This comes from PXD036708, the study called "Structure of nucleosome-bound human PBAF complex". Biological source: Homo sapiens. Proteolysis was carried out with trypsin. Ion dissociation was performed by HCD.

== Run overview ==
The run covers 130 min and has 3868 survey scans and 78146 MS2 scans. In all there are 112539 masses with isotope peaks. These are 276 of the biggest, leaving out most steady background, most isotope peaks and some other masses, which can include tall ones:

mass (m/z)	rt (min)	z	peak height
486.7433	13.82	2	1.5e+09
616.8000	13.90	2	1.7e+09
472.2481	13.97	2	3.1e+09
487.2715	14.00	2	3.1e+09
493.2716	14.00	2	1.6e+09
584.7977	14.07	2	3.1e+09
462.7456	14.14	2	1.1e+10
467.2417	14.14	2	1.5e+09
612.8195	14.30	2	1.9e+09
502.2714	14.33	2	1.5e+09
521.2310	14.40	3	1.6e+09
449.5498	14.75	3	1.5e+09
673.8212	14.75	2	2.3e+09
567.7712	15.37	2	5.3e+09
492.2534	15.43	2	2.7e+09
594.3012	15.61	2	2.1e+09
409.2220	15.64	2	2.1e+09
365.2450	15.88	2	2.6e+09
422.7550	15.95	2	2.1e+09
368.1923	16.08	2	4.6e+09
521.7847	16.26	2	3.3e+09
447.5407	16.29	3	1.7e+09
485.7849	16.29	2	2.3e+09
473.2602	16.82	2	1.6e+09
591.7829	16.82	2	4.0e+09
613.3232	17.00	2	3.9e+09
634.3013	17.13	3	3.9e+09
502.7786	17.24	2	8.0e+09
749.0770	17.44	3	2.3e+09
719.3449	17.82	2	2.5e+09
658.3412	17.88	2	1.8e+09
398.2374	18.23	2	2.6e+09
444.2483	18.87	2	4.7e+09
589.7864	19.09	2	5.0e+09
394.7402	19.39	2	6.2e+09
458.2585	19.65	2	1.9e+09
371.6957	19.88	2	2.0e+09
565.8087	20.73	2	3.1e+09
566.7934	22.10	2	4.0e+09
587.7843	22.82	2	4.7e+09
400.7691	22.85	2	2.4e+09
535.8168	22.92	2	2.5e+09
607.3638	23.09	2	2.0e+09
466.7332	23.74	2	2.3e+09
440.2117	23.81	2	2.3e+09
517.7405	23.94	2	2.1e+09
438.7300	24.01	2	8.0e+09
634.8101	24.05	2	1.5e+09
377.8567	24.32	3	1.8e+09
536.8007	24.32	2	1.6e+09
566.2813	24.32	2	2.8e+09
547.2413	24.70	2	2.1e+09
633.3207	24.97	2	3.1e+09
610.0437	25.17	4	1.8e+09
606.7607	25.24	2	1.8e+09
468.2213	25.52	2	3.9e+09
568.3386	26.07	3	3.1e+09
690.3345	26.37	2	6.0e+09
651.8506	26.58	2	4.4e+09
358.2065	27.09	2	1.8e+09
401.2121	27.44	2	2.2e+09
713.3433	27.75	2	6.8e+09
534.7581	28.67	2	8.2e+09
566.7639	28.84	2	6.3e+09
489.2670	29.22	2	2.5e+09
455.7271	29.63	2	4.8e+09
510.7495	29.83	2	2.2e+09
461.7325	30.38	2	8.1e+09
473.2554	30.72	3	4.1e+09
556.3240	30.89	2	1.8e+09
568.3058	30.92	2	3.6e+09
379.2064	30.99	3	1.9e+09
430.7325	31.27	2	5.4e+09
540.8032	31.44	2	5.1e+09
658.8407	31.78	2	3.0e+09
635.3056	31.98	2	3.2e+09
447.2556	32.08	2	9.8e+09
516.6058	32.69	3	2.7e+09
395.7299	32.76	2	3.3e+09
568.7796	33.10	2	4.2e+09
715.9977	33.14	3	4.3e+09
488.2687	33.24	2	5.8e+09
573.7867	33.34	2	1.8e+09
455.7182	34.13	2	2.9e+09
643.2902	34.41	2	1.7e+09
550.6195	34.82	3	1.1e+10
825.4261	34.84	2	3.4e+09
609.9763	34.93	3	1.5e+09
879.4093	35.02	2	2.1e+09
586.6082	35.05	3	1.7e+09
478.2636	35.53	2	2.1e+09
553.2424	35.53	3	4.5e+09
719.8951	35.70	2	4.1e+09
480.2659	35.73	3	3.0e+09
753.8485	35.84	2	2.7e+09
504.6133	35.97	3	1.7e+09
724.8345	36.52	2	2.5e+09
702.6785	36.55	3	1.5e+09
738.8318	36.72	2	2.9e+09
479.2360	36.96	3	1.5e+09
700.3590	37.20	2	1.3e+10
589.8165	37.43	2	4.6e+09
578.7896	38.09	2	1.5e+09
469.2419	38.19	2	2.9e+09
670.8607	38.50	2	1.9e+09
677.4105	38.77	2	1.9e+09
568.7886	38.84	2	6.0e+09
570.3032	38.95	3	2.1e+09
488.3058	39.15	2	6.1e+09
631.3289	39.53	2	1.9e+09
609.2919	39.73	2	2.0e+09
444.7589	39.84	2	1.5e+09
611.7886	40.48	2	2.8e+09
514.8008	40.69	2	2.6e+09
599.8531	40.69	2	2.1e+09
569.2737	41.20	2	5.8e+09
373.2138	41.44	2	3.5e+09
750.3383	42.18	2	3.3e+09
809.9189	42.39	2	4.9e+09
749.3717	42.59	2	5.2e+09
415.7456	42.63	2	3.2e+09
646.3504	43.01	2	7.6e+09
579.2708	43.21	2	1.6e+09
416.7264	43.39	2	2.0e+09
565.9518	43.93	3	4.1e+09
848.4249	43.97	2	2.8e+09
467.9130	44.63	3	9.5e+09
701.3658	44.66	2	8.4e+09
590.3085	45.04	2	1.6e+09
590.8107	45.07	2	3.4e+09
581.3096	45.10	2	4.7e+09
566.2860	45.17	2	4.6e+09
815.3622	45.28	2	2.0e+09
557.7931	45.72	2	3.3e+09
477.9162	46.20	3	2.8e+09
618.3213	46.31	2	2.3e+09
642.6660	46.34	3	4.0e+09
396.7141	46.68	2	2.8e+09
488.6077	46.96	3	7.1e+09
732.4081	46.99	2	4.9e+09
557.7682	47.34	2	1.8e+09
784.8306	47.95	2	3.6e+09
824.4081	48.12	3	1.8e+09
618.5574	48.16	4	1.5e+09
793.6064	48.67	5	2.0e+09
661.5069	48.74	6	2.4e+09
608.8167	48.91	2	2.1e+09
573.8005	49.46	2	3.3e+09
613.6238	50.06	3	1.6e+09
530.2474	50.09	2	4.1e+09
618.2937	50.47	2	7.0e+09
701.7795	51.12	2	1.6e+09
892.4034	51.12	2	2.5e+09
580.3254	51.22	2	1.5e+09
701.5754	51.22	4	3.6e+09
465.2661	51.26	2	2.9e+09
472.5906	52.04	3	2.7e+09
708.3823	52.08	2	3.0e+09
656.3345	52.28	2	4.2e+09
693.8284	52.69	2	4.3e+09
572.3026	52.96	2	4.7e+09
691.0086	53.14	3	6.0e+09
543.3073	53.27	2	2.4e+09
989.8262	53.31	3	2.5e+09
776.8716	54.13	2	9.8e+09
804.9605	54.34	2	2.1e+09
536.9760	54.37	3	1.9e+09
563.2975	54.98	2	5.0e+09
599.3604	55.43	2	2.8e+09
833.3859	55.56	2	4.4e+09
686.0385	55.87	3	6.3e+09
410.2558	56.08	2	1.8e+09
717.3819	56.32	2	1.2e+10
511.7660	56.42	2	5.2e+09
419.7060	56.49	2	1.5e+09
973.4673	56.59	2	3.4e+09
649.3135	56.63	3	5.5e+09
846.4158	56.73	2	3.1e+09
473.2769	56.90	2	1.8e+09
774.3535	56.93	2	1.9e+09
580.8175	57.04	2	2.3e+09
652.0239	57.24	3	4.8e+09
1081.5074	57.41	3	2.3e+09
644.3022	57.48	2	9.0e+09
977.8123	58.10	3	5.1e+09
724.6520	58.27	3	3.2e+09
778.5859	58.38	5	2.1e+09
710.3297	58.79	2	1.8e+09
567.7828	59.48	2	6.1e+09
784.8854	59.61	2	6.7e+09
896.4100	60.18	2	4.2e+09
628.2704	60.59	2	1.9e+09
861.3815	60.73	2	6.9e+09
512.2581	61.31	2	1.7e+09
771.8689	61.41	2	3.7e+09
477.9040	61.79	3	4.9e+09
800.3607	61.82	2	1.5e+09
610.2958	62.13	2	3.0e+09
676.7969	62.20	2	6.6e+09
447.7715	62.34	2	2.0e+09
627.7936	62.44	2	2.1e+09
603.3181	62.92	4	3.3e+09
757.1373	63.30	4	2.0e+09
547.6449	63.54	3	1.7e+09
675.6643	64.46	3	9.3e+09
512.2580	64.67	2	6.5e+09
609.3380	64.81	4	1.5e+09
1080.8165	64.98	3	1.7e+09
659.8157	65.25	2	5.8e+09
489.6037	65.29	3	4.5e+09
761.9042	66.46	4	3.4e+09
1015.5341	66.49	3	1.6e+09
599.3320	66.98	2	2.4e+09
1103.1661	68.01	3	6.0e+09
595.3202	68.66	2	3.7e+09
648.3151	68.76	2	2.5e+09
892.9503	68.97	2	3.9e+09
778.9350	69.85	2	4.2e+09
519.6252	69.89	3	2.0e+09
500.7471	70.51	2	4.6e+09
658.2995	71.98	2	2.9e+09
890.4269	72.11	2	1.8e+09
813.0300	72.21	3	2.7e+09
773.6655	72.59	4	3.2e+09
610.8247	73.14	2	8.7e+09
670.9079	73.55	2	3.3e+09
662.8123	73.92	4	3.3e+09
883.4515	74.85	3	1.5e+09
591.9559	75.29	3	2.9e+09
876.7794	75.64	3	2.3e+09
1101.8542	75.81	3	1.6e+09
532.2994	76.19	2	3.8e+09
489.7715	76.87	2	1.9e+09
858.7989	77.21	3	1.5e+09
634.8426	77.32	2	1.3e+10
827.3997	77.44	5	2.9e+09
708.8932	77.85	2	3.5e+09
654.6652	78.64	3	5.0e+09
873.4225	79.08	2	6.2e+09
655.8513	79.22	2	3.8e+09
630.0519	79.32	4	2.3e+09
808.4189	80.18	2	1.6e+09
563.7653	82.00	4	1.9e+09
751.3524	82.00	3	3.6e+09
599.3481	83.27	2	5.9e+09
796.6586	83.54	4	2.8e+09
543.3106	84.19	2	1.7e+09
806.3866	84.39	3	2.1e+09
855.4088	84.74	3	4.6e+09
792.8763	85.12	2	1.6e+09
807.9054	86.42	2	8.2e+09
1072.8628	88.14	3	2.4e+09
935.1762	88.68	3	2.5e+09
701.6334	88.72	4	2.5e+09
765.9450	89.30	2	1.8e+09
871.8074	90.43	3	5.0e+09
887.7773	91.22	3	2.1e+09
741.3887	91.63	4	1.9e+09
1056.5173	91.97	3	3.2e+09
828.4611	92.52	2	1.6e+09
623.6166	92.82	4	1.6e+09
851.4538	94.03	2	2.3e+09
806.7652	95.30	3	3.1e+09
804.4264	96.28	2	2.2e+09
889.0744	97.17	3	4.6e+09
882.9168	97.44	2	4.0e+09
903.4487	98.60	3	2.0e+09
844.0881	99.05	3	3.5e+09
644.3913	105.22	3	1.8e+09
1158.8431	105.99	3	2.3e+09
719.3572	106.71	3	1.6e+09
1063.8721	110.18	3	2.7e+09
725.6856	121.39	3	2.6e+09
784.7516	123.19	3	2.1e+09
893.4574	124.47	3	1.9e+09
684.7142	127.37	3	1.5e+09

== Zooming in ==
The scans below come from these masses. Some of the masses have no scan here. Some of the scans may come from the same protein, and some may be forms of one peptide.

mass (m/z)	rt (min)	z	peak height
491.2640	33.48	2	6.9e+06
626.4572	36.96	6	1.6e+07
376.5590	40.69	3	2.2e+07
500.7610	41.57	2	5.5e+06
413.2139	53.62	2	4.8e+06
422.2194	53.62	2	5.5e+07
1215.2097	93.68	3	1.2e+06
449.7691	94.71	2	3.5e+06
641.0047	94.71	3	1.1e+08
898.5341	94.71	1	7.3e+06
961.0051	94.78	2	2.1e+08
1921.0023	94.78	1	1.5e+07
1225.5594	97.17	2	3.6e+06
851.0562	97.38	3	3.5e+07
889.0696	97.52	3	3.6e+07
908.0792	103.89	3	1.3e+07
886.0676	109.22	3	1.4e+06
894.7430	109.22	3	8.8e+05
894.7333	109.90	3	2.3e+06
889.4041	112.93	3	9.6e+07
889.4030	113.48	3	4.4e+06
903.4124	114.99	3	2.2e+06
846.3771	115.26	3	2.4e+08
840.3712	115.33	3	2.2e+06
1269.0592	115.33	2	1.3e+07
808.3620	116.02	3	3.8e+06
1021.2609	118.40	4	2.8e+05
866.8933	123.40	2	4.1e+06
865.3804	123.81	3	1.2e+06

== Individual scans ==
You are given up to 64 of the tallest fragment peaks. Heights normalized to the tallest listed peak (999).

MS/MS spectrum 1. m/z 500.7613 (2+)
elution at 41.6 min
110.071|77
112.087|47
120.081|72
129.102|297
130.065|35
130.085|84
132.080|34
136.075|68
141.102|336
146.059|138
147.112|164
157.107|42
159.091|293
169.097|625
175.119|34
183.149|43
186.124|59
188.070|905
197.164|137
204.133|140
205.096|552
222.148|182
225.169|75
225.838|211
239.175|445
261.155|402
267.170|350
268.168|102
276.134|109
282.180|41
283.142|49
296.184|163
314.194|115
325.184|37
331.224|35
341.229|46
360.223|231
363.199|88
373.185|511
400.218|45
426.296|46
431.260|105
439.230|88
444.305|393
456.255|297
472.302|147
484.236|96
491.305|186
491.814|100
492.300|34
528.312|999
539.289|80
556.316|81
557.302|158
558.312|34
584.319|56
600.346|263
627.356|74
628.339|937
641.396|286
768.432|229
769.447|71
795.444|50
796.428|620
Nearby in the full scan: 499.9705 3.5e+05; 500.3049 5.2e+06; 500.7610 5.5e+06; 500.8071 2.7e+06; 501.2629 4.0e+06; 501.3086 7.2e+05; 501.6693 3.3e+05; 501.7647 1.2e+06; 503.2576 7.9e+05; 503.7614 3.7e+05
Marked peaks:
205.096: y1
276.134: y2
373.185: y3
341.229: b3
456.255: b4
557.302: b5
628.339: b6
363.199: b7^2
796.428: b8
439.230: b4-NH3
539.289: b5-H2O
600.346: a6
768.432: a8
112.087: immonium R-NH3
159.091: immonium W
Potential peptides: {"RLAN(deam)TAPAW": 0.98}

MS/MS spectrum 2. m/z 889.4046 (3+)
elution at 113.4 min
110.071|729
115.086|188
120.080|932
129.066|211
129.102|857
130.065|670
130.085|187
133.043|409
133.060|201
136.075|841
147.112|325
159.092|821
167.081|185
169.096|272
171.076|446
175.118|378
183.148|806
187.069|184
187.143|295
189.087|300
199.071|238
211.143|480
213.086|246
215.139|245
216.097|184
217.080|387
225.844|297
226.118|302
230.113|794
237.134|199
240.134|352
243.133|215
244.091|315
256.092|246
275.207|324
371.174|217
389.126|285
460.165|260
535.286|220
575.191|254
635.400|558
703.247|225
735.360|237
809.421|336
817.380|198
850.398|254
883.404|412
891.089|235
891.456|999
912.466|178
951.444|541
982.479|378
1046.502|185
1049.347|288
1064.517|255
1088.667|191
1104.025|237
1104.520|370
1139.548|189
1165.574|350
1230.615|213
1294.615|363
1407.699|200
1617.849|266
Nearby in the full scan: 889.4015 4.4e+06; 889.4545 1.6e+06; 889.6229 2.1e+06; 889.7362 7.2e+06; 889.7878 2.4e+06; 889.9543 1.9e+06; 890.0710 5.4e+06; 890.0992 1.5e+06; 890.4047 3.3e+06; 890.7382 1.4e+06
Marked peaks:
147.112: y1
275.207: y2
535.286: y4
735.360: y6
850.398: y7
951.444: y8
1064.517: y9
1165.574: y10
1294.615: y11
1407.699: y12
1617.849: y14
809.421: y14^2
982.479: y16^2
1046.502: y17^2
1104.025: y18^2
1139.548: y19^2
817.380: y21^3
217.080: b2
389.126: b4
460.165: b5
575.191: b6
703.247: b7
1049.347: b9
129.102: y1-H2O
130.085: y1-NH3
199.071: b2-H2O
256.092: b3-H2O
189.087: a2
883.404: prec-H2O^3
244.091: GDA internal
371.174: C(cam)PL internal
133.043: immonium C(cam)
159.092: immonium W
1104.520: y18^2 13C
Potential peptides: {"N(deam)TGDADQWC(cam)PLLETLTDAEMEKK": 0.85}

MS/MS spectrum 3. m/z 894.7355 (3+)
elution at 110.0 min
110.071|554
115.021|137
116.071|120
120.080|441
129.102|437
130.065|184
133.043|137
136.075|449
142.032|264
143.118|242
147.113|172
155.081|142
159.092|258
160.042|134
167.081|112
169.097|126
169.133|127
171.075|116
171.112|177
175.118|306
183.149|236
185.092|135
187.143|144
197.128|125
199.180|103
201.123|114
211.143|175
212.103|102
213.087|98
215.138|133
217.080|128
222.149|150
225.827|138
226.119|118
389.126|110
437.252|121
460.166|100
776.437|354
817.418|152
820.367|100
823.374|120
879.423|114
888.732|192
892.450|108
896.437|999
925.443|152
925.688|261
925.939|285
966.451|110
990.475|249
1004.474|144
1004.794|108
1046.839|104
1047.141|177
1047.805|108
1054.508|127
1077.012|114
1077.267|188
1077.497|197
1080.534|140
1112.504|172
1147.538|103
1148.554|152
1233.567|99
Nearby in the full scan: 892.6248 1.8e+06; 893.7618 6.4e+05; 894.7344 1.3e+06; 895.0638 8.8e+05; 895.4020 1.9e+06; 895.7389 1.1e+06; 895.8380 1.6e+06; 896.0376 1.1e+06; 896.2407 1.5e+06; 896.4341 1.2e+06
Compared with scan 2, this peptide measures about 15.99 Da heavier. Recurring here: scan 2's b2, b4, b5 and y1. Shifted by that mass, divided by the ion's charge: that scan's y14^2 to 817.418, y16^2 to 990.475, y17^2 to 1054.508, y19^2 to 1147.538.
Marked peaks:
147.113: y1
1080.534: y9
817.418: y14^2
990.475: y16^2
1054.508: y17^2
1147.538: y19^2
1233.567: y21^2
217.080: b2
389.126: b4
460.166: b5
129.102: y1-H2O
888.732: prec-H2O^3
133.043: immonium C(cam)
159.092: immonium W
Potential peptides: {"N(deam)TGDADQWC(cam)PLLETLTDAEM(ox)EKK": 0.70}

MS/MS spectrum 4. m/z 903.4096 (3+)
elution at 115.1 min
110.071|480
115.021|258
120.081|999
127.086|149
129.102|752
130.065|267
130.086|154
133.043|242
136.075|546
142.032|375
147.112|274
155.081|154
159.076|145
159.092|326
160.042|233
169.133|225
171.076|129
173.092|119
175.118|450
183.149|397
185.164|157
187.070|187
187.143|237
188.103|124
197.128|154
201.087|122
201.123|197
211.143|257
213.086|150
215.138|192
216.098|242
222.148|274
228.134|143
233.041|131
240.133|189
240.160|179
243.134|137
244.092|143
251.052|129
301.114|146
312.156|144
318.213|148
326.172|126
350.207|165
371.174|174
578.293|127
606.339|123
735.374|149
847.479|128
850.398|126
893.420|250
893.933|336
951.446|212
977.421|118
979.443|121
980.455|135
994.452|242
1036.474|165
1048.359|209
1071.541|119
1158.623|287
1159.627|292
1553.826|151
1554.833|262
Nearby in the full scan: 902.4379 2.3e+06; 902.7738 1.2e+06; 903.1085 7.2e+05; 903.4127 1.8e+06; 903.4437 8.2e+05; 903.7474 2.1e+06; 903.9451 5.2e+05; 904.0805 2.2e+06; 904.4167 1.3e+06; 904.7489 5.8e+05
Marked peaks:
147.112: y1
318.213: y2
578.293: y4
893.420: y7
994.452: y8
216.098: b2
1048.359: b9
129.102: y1-H2O
130.086: y1-NH3
977.421: y8-NH3
188.103: a2
133.043: immonium C(cam)
159.092: immonium W
Potential peptides: {"NTGDADQWC(cam)PLLETLTDAEMEK(carb)K": 0.20, "NTGDADQWC(cam)PLLETLTDAEMEKK(carb)": 0.15}
The fragments leave the site open.

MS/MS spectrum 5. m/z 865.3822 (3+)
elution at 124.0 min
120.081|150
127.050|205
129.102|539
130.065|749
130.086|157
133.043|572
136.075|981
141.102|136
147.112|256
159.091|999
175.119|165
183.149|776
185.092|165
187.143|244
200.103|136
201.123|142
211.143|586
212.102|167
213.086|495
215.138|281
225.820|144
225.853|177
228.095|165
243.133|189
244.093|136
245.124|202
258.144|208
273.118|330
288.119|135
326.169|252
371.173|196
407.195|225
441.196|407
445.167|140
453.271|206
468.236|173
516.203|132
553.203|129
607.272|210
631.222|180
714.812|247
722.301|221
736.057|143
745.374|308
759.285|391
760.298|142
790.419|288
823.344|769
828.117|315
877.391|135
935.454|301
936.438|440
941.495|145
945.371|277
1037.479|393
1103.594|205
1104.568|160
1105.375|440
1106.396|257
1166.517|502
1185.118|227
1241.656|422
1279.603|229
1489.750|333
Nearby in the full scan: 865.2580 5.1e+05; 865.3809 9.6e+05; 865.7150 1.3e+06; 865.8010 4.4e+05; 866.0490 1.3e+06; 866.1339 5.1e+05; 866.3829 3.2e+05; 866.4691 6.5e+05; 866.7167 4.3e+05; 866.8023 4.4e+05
Marked peaks:
147.112: y1
407.195: y3
607.272: y5
722.301: y6
823.344: y7
936.438: y8
1037.479: y9
1166.517: y10
1279.603: y11
1489.750: y13
745.374: y13^2
273.118: b2
445.167: b4
516.203: b5
631.222: b6
759.285: b7
945.371: b8
129.102: y1-H2O
130.086: y1-NH3
258.144: y2-H2O
245.124: a2
244.093: GDA internal
288.119: TDA internal
371.173: C(cam)PL internal
453.271: PLLE internal
133.043: immonium C(cam)
159.091: immonium W
Potential peptides: {"(cam)-NTGDADQWC(cam)PLLETLTDAEMEK": 0.65, "NTGD(cam)ADQWC(cam)PLLETLTDAEMEK": 0.05}
The fragments leave the site open.

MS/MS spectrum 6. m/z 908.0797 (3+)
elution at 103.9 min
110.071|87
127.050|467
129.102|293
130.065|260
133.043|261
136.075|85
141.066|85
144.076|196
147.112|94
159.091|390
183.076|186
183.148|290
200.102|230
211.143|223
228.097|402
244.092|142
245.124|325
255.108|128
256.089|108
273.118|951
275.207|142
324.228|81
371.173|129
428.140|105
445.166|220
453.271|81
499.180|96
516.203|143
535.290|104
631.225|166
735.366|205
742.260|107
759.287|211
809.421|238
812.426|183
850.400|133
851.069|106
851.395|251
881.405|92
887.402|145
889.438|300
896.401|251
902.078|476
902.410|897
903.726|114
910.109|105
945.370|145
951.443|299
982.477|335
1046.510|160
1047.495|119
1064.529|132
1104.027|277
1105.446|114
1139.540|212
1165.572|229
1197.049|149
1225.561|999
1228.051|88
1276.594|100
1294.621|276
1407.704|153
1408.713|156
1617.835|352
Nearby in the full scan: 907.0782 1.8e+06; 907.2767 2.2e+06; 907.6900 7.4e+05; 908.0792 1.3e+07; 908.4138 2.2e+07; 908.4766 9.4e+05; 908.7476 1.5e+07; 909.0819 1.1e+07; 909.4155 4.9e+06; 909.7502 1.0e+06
Compared with scan 2, the neutral mass is about 56.03 Da heavier. Shared peaks include that scan's y11, y12, y14, y14^2, y16^2, y17^2, y18^2 and y19^2. Shifted by that mass: that scan's b5 to 516.203, b6 to 631.225, b7 to 759.287.
Marked peaks:
147.112: y1
275.207: y2
535.290: y4
735.366: y6
850.400: y7
951.443: y8
1064.529: y9
1165.572: y10
1294.621: y11
1407.704: y12
1617.835: y14
809.421: y14^2
889.438: y15^2
982.477: y16^2
1046.510: y17^2
1104.027: y18^2
1139.540: y19^2
1197.049: y20^2
1225.561: y21^2
273.118: b2
445.166: b4
516.203: b5
631.225: b6
759.287: b7
945.370: b8
129.102: y1-H2O
1047.495: y9-NH3
1276.594: y11-H2O
255.108: b2-H2O
256.089: b2-NH3
428.140: b4-NH3
499.180: b5-NH3
742.260: b7-NH3
144.076: a1
245.124: a2
902.078: prec-H2O^3
902.410: prec-NH3^3
183.148: PL-CO internal
211.143: PL internal
244.092: DQ internal
324.228: PLL internal
371.173: C(cam)PL internal
453.271: PLLE internal
133.043: immonium C(cam)
159.091: immonium W
1408.713: y12 13C
Potential peptides: {"(cam)-NTGDADQWC(cam)PLLETLTDAEMEKK": 0.55}

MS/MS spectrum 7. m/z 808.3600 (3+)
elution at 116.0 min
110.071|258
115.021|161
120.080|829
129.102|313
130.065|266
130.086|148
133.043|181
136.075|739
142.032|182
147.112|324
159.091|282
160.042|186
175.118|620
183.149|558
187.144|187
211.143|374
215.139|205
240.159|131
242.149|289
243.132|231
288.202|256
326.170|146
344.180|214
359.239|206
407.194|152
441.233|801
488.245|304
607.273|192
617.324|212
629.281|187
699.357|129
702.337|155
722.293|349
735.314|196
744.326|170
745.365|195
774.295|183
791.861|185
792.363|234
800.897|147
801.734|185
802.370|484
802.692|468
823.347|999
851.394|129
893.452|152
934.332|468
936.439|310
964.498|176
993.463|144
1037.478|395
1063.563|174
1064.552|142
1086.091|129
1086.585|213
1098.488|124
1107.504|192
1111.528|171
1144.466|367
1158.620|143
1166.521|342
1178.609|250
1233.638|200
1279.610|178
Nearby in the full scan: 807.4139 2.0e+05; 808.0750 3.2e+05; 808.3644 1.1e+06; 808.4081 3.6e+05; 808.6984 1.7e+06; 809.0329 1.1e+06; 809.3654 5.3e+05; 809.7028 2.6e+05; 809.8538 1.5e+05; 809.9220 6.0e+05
Marked peaks:
147.112: y1
407.194: y3
607.273: y5
722.293: y6
823.347: y7
936.439: y8
1037.478: y9
1166.521: y10
1279.610: y11
745.365: y13^2
774.295: b7
934.332: b8
1144.466: b10
129.102: y1-H2O
130.086: y1-NH3
802.692: prec-NH3^3
326.170: LET-H2O internal
344.180: LET internal
133.043: immonium C(cam)
159.091: immonium W
Potential peptides: {"TGDADQWC(cam)PLLETLTDAEMEK": 0.99}

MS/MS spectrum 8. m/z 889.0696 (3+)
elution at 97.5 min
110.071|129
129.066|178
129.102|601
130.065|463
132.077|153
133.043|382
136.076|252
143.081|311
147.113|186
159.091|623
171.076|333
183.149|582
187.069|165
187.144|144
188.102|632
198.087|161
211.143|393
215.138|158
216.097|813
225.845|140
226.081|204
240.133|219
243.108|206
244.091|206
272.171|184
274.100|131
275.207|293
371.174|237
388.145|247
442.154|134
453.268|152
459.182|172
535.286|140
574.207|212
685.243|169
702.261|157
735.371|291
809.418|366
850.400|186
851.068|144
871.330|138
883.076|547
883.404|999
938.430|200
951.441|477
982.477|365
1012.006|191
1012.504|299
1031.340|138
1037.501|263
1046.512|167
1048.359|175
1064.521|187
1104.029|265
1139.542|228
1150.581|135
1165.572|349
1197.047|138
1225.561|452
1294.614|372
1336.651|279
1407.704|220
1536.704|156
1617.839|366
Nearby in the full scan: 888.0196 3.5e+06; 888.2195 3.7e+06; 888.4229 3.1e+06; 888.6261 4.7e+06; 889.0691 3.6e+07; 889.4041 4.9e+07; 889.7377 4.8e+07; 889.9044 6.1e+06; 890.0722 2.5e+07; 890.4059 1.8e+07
Compared with scan 2, the neutral mass is about 1.00 Da lighter. Recurring here: scan 2's y11, y12, y14, y14^2, y16^2, y17^2, y18^2 and y19^2. Shifted by that mass: scan 2's b9 to 1048.359.
Marked peaks:
147.113: y1
275.207: y2
535.286: y4
735.371: y6
850.400: y7
951.441: y8
1064.521: y9
1165.572: y10
1294.614: y11
1407.704: y12
1617.839: y14
809.418: y14^2
982.477: y16^2
1046.512: y17^2
1104.029: y18^2
1139.542: y19^2
1197.047: y20^2
1225.561: y21^2
216.097: b2
388.145: b4
459.182: b5
574.207: b6
702.261: b7
1048.359: b9
129.102: y1-H2O
1037.501: y17-H2O^2
198.087: b2-H2O
442.154: b5-NH3
685.243: b7-NH3
871.330: b8-NH3
1031.340: b9-NH3
188.102: a2
883.076: prec-H2O^3
883.404: prec-NH3^3
183.149: PL-CO internal
187.069: DA internal
187.144: TL-CO internal
211.143: PL internal
215.138: TL internal
244.091: DQ internal
274.100: TGD internal
371.174: C(cam)PL internal
453.268: PLLE internal
133.043: immonium C(cam)
159.091: immonium W
Potential peptides: {"NTGDADQWC(cam)PLLETLTDAEMEKK": 0.99}

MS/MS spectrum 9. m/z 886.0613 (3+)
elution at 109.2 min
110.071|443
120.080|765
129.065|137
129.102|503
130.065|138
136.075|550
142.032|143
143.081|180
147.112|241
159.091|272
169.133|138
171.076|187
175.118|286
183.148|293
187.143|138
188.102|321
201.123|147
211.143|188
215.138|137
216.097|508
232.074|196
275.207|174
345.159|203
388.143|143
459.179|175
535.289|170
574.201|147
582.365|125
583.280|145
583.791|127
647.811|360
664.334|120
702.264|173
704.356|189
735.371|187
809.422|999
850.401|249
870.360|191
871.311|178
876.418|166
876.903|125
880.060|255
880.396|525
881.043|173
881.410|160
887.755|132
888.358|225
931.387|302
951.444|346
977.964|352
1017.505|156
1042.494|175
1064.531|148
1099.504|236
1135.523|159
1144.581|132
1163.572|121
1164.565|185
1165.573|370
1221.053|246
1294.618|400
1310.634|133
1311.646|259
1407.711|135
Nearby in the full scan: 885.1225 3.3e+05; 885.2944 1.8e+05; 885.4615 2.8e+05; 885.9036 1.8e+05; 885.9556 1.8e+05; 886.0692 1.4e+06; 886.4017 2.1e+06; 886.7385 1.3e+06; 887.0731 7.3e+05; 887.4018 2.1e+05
Against scan 8, this peptide measures about 9.02 Da lighter. Recurring here: scan 8's y6, y7, y8, y9, y10, y11, y12 and y14^2. Shifted by that mass, divided by the ion's charge: scan 8's y16^2 to 977.964, y18^2 to 1099.504, y21^2 to 1221.053.
Marked peaks:
147.112: y1
275.207: y2
535.289: y4
664.334: y5
735.371: y6
850.401: y7
951.444: y8
1064.531: y9
1165.573: y10
1294.618: y11
647.811: y11^2
1407.711: y12
704.356: y12^2
809.422: y14^2
977.964: y16^2
1099.504: y18^2
1221.053: y21^2
216.097: b2
388.143: b4
459.179: b5
574.201: b6
702.264: b7
888.358: b8
129.102: y1-H2O
876.418: y15-NH3^2
871.311: b8-NH3
188.102: a2
880.060: prec-H2O^3
880.396: prec-NH3^3
183.148: PL-CO internal
187.143: TL-CO internal
211.143: PL internal
215.138: TL internal
159.091: immonium W
Potential peptides: {"NTGDADQWC(triox)PLLETLTDAEMEKK": 0.90}

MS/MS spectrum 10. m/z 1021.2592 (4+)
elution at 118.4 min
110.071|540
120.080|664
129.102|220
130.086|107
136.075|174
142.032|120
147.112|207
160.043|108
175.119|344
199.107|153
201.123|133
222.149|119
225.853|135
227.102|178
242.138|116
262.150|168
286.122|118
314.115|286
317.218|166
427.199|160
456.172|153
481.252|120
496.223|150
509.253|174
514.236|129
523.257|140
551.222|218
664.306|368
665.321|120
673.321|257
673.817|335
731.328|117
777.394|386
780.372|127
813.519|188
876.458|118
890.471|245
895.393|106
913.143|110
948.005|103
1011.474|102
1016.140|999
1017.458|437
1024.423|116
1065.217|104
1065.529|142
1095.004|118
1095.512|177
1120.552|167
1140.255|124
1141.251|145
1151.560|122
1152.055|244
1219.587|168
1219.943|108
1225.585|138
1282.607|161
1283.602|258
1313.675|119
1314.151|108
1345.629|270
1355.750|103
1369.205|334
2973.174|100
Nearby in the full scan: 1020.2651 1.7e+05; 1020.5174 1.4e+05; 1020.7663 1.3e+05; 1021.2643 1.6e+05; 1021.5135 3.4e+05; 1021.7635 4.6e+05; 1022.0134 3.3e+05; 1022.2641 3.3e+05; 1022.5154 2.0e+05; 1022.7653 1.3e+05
Marked peaks: no assignments
Potential peptides: unidentified

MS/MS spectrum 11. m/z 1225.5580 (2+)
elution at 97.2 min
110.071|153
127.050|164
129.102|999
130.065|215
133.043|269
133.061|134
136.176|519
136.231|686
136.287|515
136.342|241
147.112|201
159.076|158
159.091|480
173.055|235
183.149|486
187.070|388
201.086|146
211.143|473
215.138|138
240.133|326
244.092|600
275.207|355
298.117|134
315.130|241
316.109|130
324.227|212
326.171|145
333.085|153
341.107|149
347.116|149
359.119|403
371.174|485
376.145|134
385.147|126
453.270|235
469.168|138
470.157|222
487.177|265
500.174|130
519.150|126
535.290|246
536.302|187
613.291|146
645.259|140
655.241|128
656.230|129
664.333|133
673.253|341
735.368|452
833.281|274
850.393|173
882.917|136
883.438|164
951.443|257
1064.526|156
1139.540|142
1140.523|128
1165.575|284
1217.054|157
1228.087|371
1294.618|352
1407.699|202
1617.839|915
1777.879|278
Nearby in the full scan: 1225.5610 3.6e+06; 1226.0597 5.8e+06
Compared with scan 8, this peptide measures about 215.09 Da lighter. Shared peaks include scan 8's y7, y8, y9, y10, y11, y12, y14 and y19^2. Shifted by that mass: scan 8's b4 to 173.055 (b2 here), b5 to 244.092 (b3 here), b6 to 359.119 (b4 here), b7 to 487.177 (b5 here), b9 to 833.281 (b7 here).
Marked peaks:
147.112: y1
275.207: y2
535.290: y4
664.333: y5
735.368: y6
850.393: y7
951.443: y8
1064.526: y9
1165.575: y10
1294.618: y11
1407.699: y12
1617.839: y14
1777.879: y15
1139.540: y19^2
173.055: b2
244.092: b3
359.119: b4
487.177: b5
673.253: b6
833.281: b7
129.102: y1-H2O
341.107: b4-H2O
469.168: b5-H2O
655.241: b6-H2O
656.230: b6-NH3
645.259: a6
1217.054: prec-NH3^2
159.076: DA-CO internal
183.149: PL-CO internal
187.070: DA internal
201.086: AE internal
211.143: PL internal
215.138: TL internal
315.130: ADQ internal
324.227: PLL internal
347.116: WC(cam) internal
371.174: C(cam)PL internal
453.270: PLLE internal
133.043: immonium C(cam)
159.091: immonium W
Potential peptides: {"GDADQWC(cam)PLLETLTDAEMEKK": 0.99}

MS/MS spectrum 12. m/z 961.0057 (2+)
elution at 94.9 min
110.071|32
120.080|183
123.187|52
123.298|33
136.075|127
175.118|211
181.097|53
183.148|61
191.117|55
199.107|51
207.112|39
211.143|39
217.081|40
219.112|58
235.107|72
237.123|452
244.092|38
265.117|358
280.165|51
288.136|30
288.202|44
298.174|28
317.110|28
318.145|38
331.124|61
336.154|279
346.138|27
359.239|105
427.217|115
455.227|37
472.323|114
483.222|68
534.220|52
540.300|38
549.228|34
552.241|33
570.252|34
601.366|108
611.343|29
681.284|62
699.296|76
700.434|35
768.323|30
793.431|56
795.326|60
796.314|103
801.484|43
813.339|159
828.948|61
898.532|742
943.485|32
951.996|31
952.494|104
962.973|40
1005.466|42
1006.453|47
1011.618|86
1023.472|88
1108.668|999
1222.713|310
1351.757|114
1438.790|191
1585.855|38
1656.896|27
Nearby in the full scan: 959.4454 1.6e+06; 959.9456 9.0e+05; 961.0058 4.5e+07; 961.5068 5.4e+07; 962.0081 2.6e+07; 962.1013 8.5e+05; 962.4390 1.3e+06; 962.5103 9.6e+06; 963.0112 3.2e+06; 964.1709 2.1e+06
Marked peaks:
175.118: y1
288.202: y2
359.239: y3
472.323: y4
601.366: y5
700.434: y6
801.484: y7
898.532: y8
1011.618: y9
1108.668: y10
1222.713: y11
1351.757: y12
1438.790: y13
1585.855: y14
793.431: y14^2
1656.896: y15
828.948: y15^2
265.117: b2
336.154: b3
483.222: b4
570.252: b5
699.296: b6
813.339: b7
1023.472: b9
318.145: b3-H2O
552.241: b5-H2O
681.284: b6-H2O
795.326: b7-H2O
796.314: b7-NH3
1005.466: b9-H2O
1006.453: b9-NH3
237.123: a2
455.227: a4
951.996: prec-H2O^2
952.494: prec-NH3^2
181.097: PT-H2O internal
183.148: PL-CO internal
191.117: AF-CO internal
199.107: PT internal
207.112: YA-CO internal
211.143: PL internal
217.081: SE internal
219.112: AF internal
235.107: YA internal
244.092: EN internal
280.165: PTV-H2O internal
298.174: PTV internal
331.124: SEN internal
427.217: PTVE internal
540.300: PTVEI internal
120.080: immonium F
136.075: immonium Y
Potential peptides: {"TYAFSENPLPTVEIAIR": 0.99}

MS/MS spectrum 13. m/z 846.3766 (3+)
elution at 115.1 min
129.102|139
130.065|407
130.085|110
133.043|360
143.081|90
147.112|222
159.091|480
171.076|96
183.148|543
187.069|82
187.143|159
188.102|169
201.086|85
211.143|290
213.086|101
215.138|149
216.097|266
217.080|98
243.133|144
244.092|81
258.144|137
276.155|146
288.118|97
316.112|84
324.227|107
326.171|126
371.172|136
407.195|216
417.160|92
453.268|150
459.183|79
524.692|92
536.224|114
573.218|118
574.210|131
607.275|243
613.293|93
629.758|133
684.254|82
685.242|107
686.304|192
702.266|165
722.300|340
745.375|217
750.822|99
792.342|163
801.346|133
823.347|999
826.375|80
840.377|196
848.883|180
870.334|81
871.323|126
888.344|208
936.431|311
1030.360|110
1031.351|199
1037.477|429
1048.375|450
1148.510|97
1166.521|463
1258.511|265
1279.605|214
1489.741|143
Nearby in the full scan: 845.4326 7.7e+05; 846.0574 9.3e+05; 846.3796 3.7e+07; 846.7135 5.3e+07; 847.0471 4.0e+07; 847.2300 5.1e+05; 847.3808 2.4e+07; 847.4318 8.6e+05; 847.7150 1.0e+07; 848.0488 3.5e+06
Compared with scan 7, the neutral mass is about 114.05 Da heavier. The peaks in common include that scan's y5, y6, y7, y8, y9, y10, y11 and y13^2. Moved by the same mass: that scan's b7 to 888.344 (b8 here), b8 to 1048.375 (b9 here), b10 to 1258.511 (b11 here).
Marked peaks:
147.112: y1
276.155: y2
407.195: y3
607.275: y5
722.300: y6
823.347: y7
936.431: y8
1037.477: y9
1166.521: y10
1279.605: y11
1489.741: y13
745.375: y13^2
216.097: b2
459.183: b5
574.210: b6
702.266: b7
888.344: b8
1048.375: b9
1258.511: b11
129.102: y1-H2O
130.085: y1-NH3
258.144: y2-H2O
1148.510: y10-H2O
684.254: b7-H2O
685.242: b7-NH3
870.334: b8-H2O
871.323: b8-NH3
1030.360: b9-H2O
1031.351: b9-NH3
188.102: a2
840.377: prec-H2O^3
183.148: PL-CO internal
187.069: DA internal
187.143: TL-CO internal
201.086: AE internal
211.143: PL internal
215.138: TL internal
217.080: TD internal
243.133: LE internal
244.092: DQ internal
288.118: TDA internal
316.112: DAE internal
324.227: PLL internal
371.172: C(cam)PL internal
417.160: TDAE internal
453.268: PLLE internal
133.043: immonium C(cam)
159.091: immonium W
Potential peptides: {"NTGDADQWC(cam)PLLETLTDAEMEK": 0.99}

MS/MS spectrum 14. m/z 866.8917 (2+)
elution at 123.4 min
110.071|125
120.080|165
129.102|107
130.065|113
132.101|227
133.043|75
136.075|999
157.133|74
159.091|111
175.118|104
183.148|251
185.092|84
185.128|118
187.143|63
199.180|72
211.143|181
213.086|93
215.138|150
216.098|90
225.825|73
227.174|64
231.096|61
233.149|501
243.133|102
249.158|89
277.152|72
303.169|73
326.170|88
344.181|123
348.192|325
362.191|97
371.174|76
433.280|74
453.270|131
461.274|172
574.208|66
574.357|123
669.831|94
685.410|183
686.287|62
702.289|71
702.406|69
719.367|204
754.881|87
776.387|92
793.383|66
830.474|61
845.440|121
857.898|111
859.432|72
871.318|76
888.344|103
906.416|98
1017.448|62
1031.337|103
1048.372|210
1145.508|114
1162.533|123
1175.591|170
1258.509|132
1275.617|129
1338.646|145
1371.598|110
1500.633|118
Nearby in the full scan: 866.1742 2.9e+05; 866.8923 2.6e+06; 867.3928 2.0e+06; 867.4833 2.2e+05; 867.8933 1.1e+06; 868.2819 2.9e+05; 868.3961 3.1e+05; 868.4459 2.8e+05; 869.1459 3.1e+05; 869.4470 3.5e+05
Relative to scan 13, the neutral mass is about 804.34 Da lighter. Shared peaks include that scan's b2, b6, b8, b9 and b11. Moved by the same mass: scan 13's y10 to 362.191 (y3 here), y13 to 685.410 (y6 here).
Marked peaks:
132.101: y1
233.149: y2
362.191: y3
685.410: y6
845.440: y7
216.098: b2
574.208: b6
888.344: b8
1048.372: b9
1258.509: b11
1371.598: b12
1500.633: b13
215.138: y2-H2O
344.181: y3-H2O
871.318: b8-NH3
371.174: C(cam)PL internal
453.270: PLLE internal
133.043: immonium C(cam)
159.091: immonium W
Potential peptides: {"NTGDADQWC(cam)PLLETL": 0.99}

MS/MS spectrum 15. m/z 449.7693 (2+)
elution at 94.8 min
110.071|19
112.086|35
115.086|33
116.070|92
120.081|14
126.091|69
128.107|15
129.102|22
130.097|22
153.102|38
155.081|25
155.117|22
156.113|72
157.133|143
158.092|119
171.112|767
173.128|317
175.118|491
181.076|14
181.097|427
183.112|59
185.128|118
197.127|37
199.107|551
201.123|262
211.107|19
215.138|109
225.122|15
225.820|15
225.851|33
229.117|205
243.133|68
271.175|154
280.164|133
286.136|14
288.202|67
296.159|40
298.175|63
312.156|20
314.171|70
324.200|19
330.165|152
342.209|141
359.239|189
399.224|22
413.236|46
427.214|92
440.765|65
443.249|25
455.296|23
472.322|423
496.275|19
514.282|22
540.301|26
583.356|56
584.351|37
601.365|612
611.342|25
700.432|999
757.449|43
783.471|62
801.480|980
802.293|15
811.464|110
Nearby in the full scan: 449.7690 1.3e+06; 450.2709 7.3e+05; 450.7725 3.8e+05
Relative to scan 12, this peptide measures about 1022.47 Da lighter. Shared peaks include that scan's y1, y2, y3, y4, y5, y6 and y7.
Marked peaks:
175.118: y1
288.202: y2
359.239: y3
472.322: y4
601.365: y5
700.432: y6
801.480: y7
199.107: b2
298.175: b3
427.214: b4
540.301: b5
611.342: b6
158.092: y1-NH3
271.175: y2-NH3
342.209: y3-NH3
455.296: y4-NH3
583.356: y5-H2O
783.471: y7-H2O
181.097: b2-H2O
280.164: b3-H2O
171.112: a2
399.224: a4
440.765: prec-H2O^2
157.133: IA-CO internal
173.128: TV-CO internal
183.112: TV-H2O internal
185.128: IA internal
201.123: TV internal
211.107: VE-H2O internal
215.138: EI-CO internal
225.122: EI-H2O internal
229.117: VE internal
243.133: EI internal
296.159: EIA-H2O internal
312.156: TVE-H2O internal
314.171: EIA internal
330.165: TVE internal
413.236: VEIA internal
443.249: TVEI internal
112.086: immonium R-NH3
Potential peptides: {"PTVEIAIR": 0.99}

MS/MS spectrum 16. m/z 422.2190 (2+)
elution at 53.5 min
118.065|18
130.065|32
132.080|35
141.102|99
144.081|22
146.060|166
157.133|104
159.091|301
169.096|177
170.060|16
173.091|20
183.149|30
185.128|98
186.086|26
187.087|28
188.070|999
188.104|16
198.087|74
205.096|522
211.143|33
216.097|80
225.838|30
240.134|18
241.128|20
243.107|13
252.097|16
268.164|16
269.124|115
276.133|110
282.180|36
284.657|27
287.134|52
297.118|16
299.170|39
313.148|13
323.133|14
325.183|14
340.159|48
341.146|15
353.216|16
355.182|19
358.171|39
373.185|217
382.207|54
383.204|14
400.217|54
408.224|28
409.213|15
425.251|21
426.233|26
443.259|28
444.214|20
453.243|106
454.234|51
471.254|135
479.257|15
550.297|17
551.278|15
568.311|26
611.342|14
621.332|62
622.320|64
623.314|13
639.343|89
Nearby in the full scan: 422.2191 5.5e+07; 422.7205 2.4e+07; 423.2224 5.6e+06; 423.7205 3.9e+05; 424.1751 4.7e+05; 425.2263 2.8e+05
Against scan 1, this peptide measures about 157.08 Da lighter. Shared peaks include that scan's y1, y2 and y3. Shifted by that mass: that scan's b4 to 299.170 (b3 here), b5 to 400.217 (b4 here), b6 to 471.254 (b5 here), b8 to 639.343 (b7 here).
Marked peaks:
205.096: y1
276.133: y2
373.185: y3
185.128: b2
299.170: b3
400.217: b4
471.254: b5
568.311: b6
639.343: b7
187.087: y1-H2O
382.207: b4-H2O
453.243: b5-H2O
550.297: b6-H2O
551.278: b6-NH3
621.332: b7-H2O
622.320: b7-NH3
157.133: a2
443.259: a5
141.102: AP-CO internal
169.096: AP internal
173.091: TA internal
186.086: AN internal
188.104: NT-CO internal
198.087: NT-H2O internal
216.097: NT internal
240.134: APA internal
269.124: ANT-H2O internal
287.134: ANT internal
358.171: ANTA internal
159.091: immonium W
Potential peptides: {"LANTAPAW": 0.99}

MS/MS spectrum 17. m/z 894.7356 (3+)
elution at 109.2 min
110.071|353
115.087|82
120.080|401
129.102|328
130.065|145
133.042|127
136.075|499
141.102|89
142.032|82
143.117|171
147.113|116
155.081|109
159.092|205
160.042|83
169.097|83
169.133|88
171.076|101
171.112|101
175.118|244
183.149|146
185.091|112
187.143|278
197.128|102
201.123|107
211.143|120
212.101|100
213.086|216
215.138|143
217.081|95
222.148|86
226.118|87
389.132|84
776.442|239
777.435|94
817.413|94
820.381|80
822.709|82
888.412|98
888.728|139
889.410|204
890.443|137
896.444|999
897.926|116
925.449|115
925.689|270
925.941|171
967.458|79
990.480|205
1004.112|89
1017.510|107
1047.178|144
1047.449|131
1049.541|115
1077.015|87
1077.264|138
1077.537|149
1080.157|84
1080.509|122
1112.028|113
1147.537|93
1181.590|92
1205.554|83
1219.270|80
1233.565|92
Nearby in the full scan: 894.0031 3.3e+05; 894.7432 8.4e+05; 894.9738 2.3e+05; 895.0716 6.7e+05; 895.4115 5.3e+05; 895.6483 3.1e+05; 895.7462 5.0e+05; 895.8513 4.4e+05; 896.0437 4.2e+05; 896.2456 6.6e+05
Against scan 2, the neutral mass is about 15.99 Da heavier. Shared peaks include that scan's b2, b4 and y1. Shifted by that mass, divided by the ion's charge: that scan's y8 to 967.458, y9 to 1080.509, y10 to 1181.590, y14^2 to 817.413, y16^2 to 990.480.
Marked peaks:
147.113: y1
967.458: y8
1080.509: y9
1181.590: y10
817.413: y14^2
990.480: y16^2
1112.028: y18^2
1147.537: y19^2
1233.565: y21^2
822.709: y21^3
217.081: b2
389.132: b4
129.102: y1-H2O
888.728: prec-H2O^3
133.042: immonium C(cam)
159.092: immonium W
Potential peptides: {"N(deam)TGDADQWC(cam)PLLETLTDAEM(ox)EKK": 0.55, "NTGDADQWC(cam)PLLETLTDAEM(ox)EKK via the M+1 peak": 0.25}
The 1 Da shift has two readings: isotope or deamidation.

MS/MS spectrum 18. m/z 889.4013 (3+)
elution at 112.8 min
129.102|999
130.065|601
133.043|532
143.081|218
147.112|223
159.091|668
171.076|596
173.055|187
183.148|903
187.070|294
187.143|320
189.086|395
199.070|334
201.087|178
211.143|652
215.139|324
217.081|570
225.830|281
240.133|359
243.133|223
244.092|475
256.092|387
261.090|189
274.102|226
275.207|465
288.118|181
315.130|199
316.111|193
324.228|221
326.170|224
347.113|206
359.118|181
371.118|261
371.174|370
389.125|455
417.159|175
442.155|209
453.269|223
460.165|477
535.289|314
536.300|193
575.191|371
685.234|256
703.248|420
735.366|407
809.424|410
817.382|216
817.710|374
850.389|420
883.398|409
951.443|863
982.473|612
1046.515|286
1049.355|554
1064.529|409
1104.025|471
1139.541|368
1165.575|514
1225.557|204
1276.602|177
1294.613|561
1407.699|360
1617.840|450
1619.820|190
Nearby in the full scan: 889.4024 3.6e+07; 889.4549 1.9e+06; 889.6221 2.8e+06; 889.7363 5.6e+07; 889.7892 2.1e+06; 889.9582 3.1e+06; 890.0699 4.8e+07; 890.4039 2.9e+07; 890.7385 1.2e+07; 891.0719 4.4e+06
The same precursor as scan 2. Recurring here: scan 2's y11, y12, y14, y14^2, y16^2, y17^2, y18^2 and y19^2.
Marked peaks:
147.112: y1
275.207: y2
535.289: y4
735.366: y6
850.389: y7
951.443: y8
1064.529: y9
1165.575: y10
1294.613: y11
1407.699: y12
1617.840: y14
809.424: y14^2
982.473: y16^2
1046.515: y17^2
1104.025: y18^2
1139.541: y19^2
1225.557: y21^2
217.081: b2
274.102: b3
389.125: b4
460.165: b5
575.191: b6
703.248: b7
1049.355: b9
129.102: y1-H2O
1276.602: y11-H2O
199.070: b2-H2O
256.092: b3-H2O
371.118: b4-H2O
442.155: b5-H2O
685.234: b7-H2O
189.086: a2
883.398: prec-H2O^3
173.055: GD internal
183.148: PL-CO internal
187.070: DA internal
187.143: TL-CO internal
201.087: AE internal
211.143: PL internal
215.139: TL internal
243.133: LE internal
244.092: DQ internal
261.090: EM internal
288.118: TDA internal
315.130: ADQ internal
316.111: DAE internal
324.228: PLL internal
347.113: WC(cam) internal
359.118: GDAD internal
371.174: C(cam)PL internal
417.159: TDAE internal
453.269: PLLE internal
133.043: immonium C(cam)
159.091: immonium W
Potential peptides: {"N(deam)TGDADQWC(cam)PLLETLTDAEMEKK": 0.99}

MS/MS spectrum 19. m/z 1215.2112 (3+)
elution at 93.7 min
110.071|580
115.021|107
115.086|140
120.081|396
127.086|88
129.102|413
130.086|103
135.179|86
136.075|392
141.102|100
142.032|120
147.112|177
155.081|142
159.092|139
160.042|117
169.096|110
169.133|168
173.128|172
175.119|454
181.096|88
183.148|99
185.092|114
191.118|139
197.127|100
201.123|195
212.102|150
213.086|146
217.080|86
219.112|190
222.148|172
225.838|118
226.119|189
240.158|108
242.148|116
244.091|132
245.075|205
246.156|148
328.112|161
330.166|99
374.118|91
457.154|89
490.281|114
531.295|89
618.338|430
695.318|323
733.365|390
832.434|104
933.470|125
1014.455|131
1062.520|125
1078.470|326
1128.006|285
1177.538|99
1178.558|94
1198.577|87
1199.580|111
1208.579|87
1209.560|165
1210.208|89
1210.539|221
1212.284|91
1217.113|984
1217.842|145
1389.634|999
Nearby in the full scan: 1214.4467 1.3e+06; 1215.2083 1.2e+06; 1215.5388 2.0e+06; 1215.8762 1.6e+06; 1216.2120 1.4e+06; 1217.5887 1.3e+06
Marked peaks:
175.119: y1
246.156: y2
490.281: y4
618.338: y5
733.365: y6
832.434: y7
933.470: y8
1062.520: y9
1177.538: y10
1389.634: y12
695.318: y12^2
219.112: b2
531.295: b5
1078.470: b18^2
1128.006: b19^2
191.118: a2
169.133: VP-CO internal
173.128: TV-CO internal
185.092: PD-CO internal
197.127: VP internal
201.123: TV internal
213.086: PD internal
217.080: DE-CO internal
242.148: LQ internal
244.091: QD internal
245.075: DE internal
328.112: PDD internal
330.166: ETV internal
374.118: DEE internal
457.154: PDDE internal
110.071: immonium H
120.081: immonium F
Potential peptides: {"AFLQAILEHEEQDEEEDEVPDDETVN(deam)QMIAR": 0.90}

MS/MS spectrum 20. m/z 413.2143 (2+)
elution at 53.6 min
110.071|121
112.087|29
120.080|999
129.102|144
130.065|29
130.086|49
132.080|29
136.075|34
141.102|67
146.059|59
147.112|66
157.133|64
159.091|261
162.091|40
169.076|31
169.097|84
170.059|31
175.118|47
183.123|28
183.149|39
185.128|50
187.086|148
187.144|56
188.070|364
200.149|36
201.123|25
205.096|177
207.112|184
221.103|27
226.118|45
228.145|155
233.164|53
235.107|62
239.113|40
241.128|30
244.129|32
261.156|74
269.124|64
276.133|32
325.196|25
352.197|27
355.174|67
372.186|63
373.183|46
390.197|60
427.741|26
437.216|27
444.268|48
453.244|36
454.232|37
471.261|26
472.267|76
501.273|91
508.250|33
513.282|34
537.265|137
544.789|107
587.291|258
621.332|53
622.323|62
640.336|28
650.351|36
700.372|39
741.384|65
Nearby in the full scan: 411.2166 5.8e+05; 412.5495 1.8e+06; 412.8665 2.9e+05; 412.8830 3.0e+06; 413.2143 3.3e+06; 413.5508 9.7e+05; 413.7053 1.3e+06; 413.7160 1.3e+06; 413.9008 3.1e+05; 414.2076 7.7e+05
Marked peaks:
205.096: y1
276.133: y2
373.183: y3
185.128: b2
453.244: b5
621.332: b7
187.086: y1-H2O
355.174: y3-H2O
157.133: a2
159.091: immonium W
Potential peptides: {"LANT(-h2o)APAW": 0.40}

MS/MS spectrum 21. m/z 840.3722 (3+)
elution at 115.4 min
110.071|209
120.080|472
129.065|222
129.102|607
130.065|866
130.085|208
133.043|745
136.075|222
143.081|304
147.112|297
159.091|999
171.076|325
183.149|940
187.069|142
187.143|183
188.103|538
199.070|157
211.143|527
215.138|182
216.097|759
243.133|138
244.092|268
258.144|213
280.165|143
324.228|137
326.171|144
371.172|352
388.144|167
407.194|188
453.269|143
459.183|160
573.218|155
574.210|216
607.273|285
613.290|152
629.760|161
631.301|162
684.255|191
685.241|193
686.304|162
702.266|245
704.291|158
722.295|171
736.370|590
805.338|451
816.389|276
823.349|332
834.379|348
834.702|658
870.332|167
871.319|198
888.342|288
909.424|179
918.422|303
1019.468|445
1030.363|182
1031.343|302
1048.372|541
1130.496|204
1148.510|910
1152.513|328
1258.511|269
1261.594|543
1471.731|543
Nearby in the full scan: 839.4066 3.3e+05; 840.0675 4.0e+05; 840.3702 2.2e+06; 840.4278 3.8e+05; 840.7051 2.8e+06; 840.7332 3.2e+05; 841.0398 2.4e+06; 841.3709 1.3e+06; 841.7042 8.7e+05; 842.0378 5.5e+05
Marked peaks: no assignments
Potential peptides: not identified

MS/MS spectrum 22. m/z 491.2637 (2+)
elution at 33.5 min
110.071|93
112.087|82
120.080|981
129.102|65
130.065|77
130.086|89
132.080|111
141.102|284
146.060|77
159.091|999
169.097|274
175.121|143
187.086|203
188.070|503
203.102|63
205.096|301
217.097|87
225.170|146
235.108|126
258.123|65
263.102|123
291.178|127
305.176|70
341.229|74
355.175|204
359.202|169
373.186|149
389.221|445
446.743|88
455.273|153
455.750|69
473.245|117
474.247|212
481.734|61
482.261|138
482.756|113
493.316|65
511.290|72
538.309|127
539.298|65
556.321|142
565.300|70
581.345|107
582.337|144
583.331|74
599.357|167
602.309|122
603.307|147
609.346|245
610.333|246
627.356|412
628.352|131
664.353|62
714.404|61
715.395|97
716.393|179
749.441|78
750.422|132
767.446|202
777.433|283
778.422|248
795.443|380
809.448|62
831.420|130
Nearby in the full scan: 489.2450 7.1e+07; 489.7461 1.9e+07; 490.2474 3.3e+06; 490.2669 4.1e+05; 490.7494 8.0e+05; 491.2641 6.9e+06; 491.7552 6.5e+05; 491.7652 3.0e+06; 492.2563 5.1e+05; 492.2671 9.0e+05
Marked peaks: no assignments
Potential peptides: not identified

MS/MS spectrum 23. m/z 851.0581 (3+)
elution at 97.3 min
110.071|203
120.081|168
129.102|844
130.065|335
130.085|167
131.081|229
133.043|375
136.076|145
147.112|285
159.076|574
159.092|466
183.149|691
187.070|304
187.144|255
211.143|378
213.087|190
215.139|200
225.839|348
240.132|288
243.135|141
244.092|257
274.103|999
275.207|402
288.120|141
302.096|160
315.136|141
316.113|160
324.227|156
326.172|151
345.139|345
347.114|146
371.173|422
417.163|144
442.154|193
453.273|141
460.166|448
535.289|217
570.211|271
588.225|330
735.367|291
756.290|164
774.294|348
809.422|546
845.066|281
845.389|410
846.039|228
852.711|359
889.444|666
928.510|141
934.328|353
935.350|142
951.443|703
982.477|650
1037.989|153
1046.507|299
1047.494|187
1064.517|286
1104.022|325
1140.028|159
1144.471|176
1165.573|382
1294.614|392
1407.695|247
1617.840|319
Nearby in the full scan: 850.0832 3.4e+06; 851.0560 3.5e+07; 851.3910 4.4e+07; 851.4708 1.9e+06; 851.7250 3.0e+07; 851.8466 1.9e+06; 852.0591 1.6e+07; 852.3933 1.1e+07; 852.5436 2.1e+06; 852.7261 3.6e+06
Compared with scan 11, this peptide measures about 101.05 Da heavier. Shared peaks include that scan's y4, y6, y8, y9, y10, y11, y12 and y14. Shifted by that mass: scan 11's b2 to 274.103 (b3 here), b3 to 345.139 (b4 here), b4 to 460.166 (b5 here), b5 to 588.225 (b6 here), b7 to 934.328 (b8 here).
Marked peaks:
147.112: y1
275.207: y2
535.289: y4
735.367: y6
951.443: y8
1064.517: y9
1165.573: y10
1294.614: y11
1407.695: y12
1617.840: y14
809.422: y14^2
889.444: y15^2
982.477: y16^2
1046.507: y17^2
1104.022: y18^2
159.076: b2
274.103: b3
345.139: b4
460.166: b5
588.225: b6
934.328: b8
1144.471: b10
129.102: y1-H2O
130.085: y1-NH3
1047.494: y9-NH3
1037.989: y17-NH3^2
442.154: b5-H2O
570.211: b6-H2O
756.290: b7-H2O
131.081: a2
845.389: prec-NH3^3
183.149: PL-CO internal
187.070: DA internal
187.144: TL-CO internal
211.143: PL internal
215.139: TL internal
243.135: LE internal
244.092: DQ internal
288.120: TDA internal
302.096: DAD internal
316.113: DAE internal
324.227: PLL internal
347.114: WC(cam) internal
371.173: C(cam)PL internal
417.163: TDAE internal
453.273: PLLE internal
133.043: immonium C(cam)
159.092: immonium W
Potential peptides: {"TGDADQWC(cam)PLLETLTDAEMEKK": 0.99}

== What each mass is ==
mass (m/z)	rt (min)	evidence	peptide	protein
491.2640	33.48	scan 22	unassigned	-
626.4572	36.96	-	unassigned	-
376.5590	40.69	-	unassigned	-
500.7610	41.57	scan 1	RLAN(deam)TAPAW	SMARCB1
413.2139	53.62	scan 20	LANT(-h2o)APAW (only a guess)	SMARCB1, if the peptide is right
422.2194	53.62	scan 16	LANTAPAW	SMARCB1
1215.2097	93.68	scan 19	AFLQAILEHEEQDEEEDEVPDDETVN(deam)QMIAR	SMARCA4
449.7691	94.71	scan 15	PTVEIAIR	SMARCB1
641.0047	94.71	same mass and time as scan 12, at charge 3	TYAFSENPLPTVEIAIR	SMARCB1
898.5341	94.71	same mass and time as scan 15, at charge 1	PTVEIAIR	SMARCB1
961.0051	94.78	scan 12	TYAFSENPLPTVEIAIR	SMARCB1
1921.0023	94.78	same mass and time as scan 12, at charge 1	TYAFSENPLPTVEIAIR	SMARCB1
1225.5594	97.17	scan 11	GDADQWC(cam)PLLETLTDAEMEKK	SMARCB1
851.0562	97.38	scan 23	TGDADQWC(cam)PLLETLTDAEMEKK	SMARCB1
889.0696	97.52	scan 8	NTGDADQWC(cam)PLLETLTDAEMEKK	SMARCB1
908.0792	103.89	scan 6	(cam)-NTGDADQWC(cam)PLLETLTDAEMEKK (uncertain)	SMARCB1, if the peptide is right
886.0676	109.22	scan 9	NTGDADQWC(triox)PLLETLTDAEMEKK	SMARCB1
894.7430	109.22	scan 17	N(deam)TGDADQWC(cam)PLLETLTDAEM(ox)EKK (uncertain)	SMARCB1, if the peptide is right
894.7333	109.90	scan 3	N(deam)TGDADQWC(cam)PLLETLTDAEM(ox)EKK (uncertain)	SMARCB1, if the peptide is right
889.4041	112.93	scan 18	N(deam)TGDADQWC(cam)PLLETLTDAEMEKK	SMARCB1
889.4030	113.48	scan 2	N(deam)TGDADQWC(cam)PLLETLTDAEMEKK	SMARCB1
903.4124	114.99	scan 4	NTGDADQWC(cam)PLLETLTDAEMEK(carb)K (only a guess)	SMARCB1, if the peptide is right
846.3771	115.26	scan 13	NTGDADQWC(cam)PLLETLTDAEMEK	SMARCB1
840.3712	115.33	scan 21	unassigned	-
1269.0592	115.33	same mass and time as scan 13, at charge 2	NTGDADQWC(cam)PLLETLTDAEMEK	SMARCB1
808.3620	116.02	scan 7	TGDADQWC(cam)PLLETLTDAEMEK	SMARCB1
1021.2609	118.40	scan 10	unassigned	-
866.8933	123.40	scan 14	NTGDADQWC(cam)PLLETL	SMARCB1
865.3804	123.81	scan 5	(cam)-NTGDADQWC(cam)PLLETLTDAEMEK (uncertain)	SMARCB1, if the peptide is right

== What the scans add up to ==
- Scans 1, 2, 7, 8, 9, 11, 12, 13, 14, 15, 16, 18 and 23: 10 peptides of SWI/SNF-related matrix-associated actin-dependent regulator of chromatin subfamily B member 1 (SMARCB1, Q12824). These scans cover residues 325-364 and 377-385 of its 385 residues. Scans 3, 4, 5, 6, 17 and 20 may belong here too.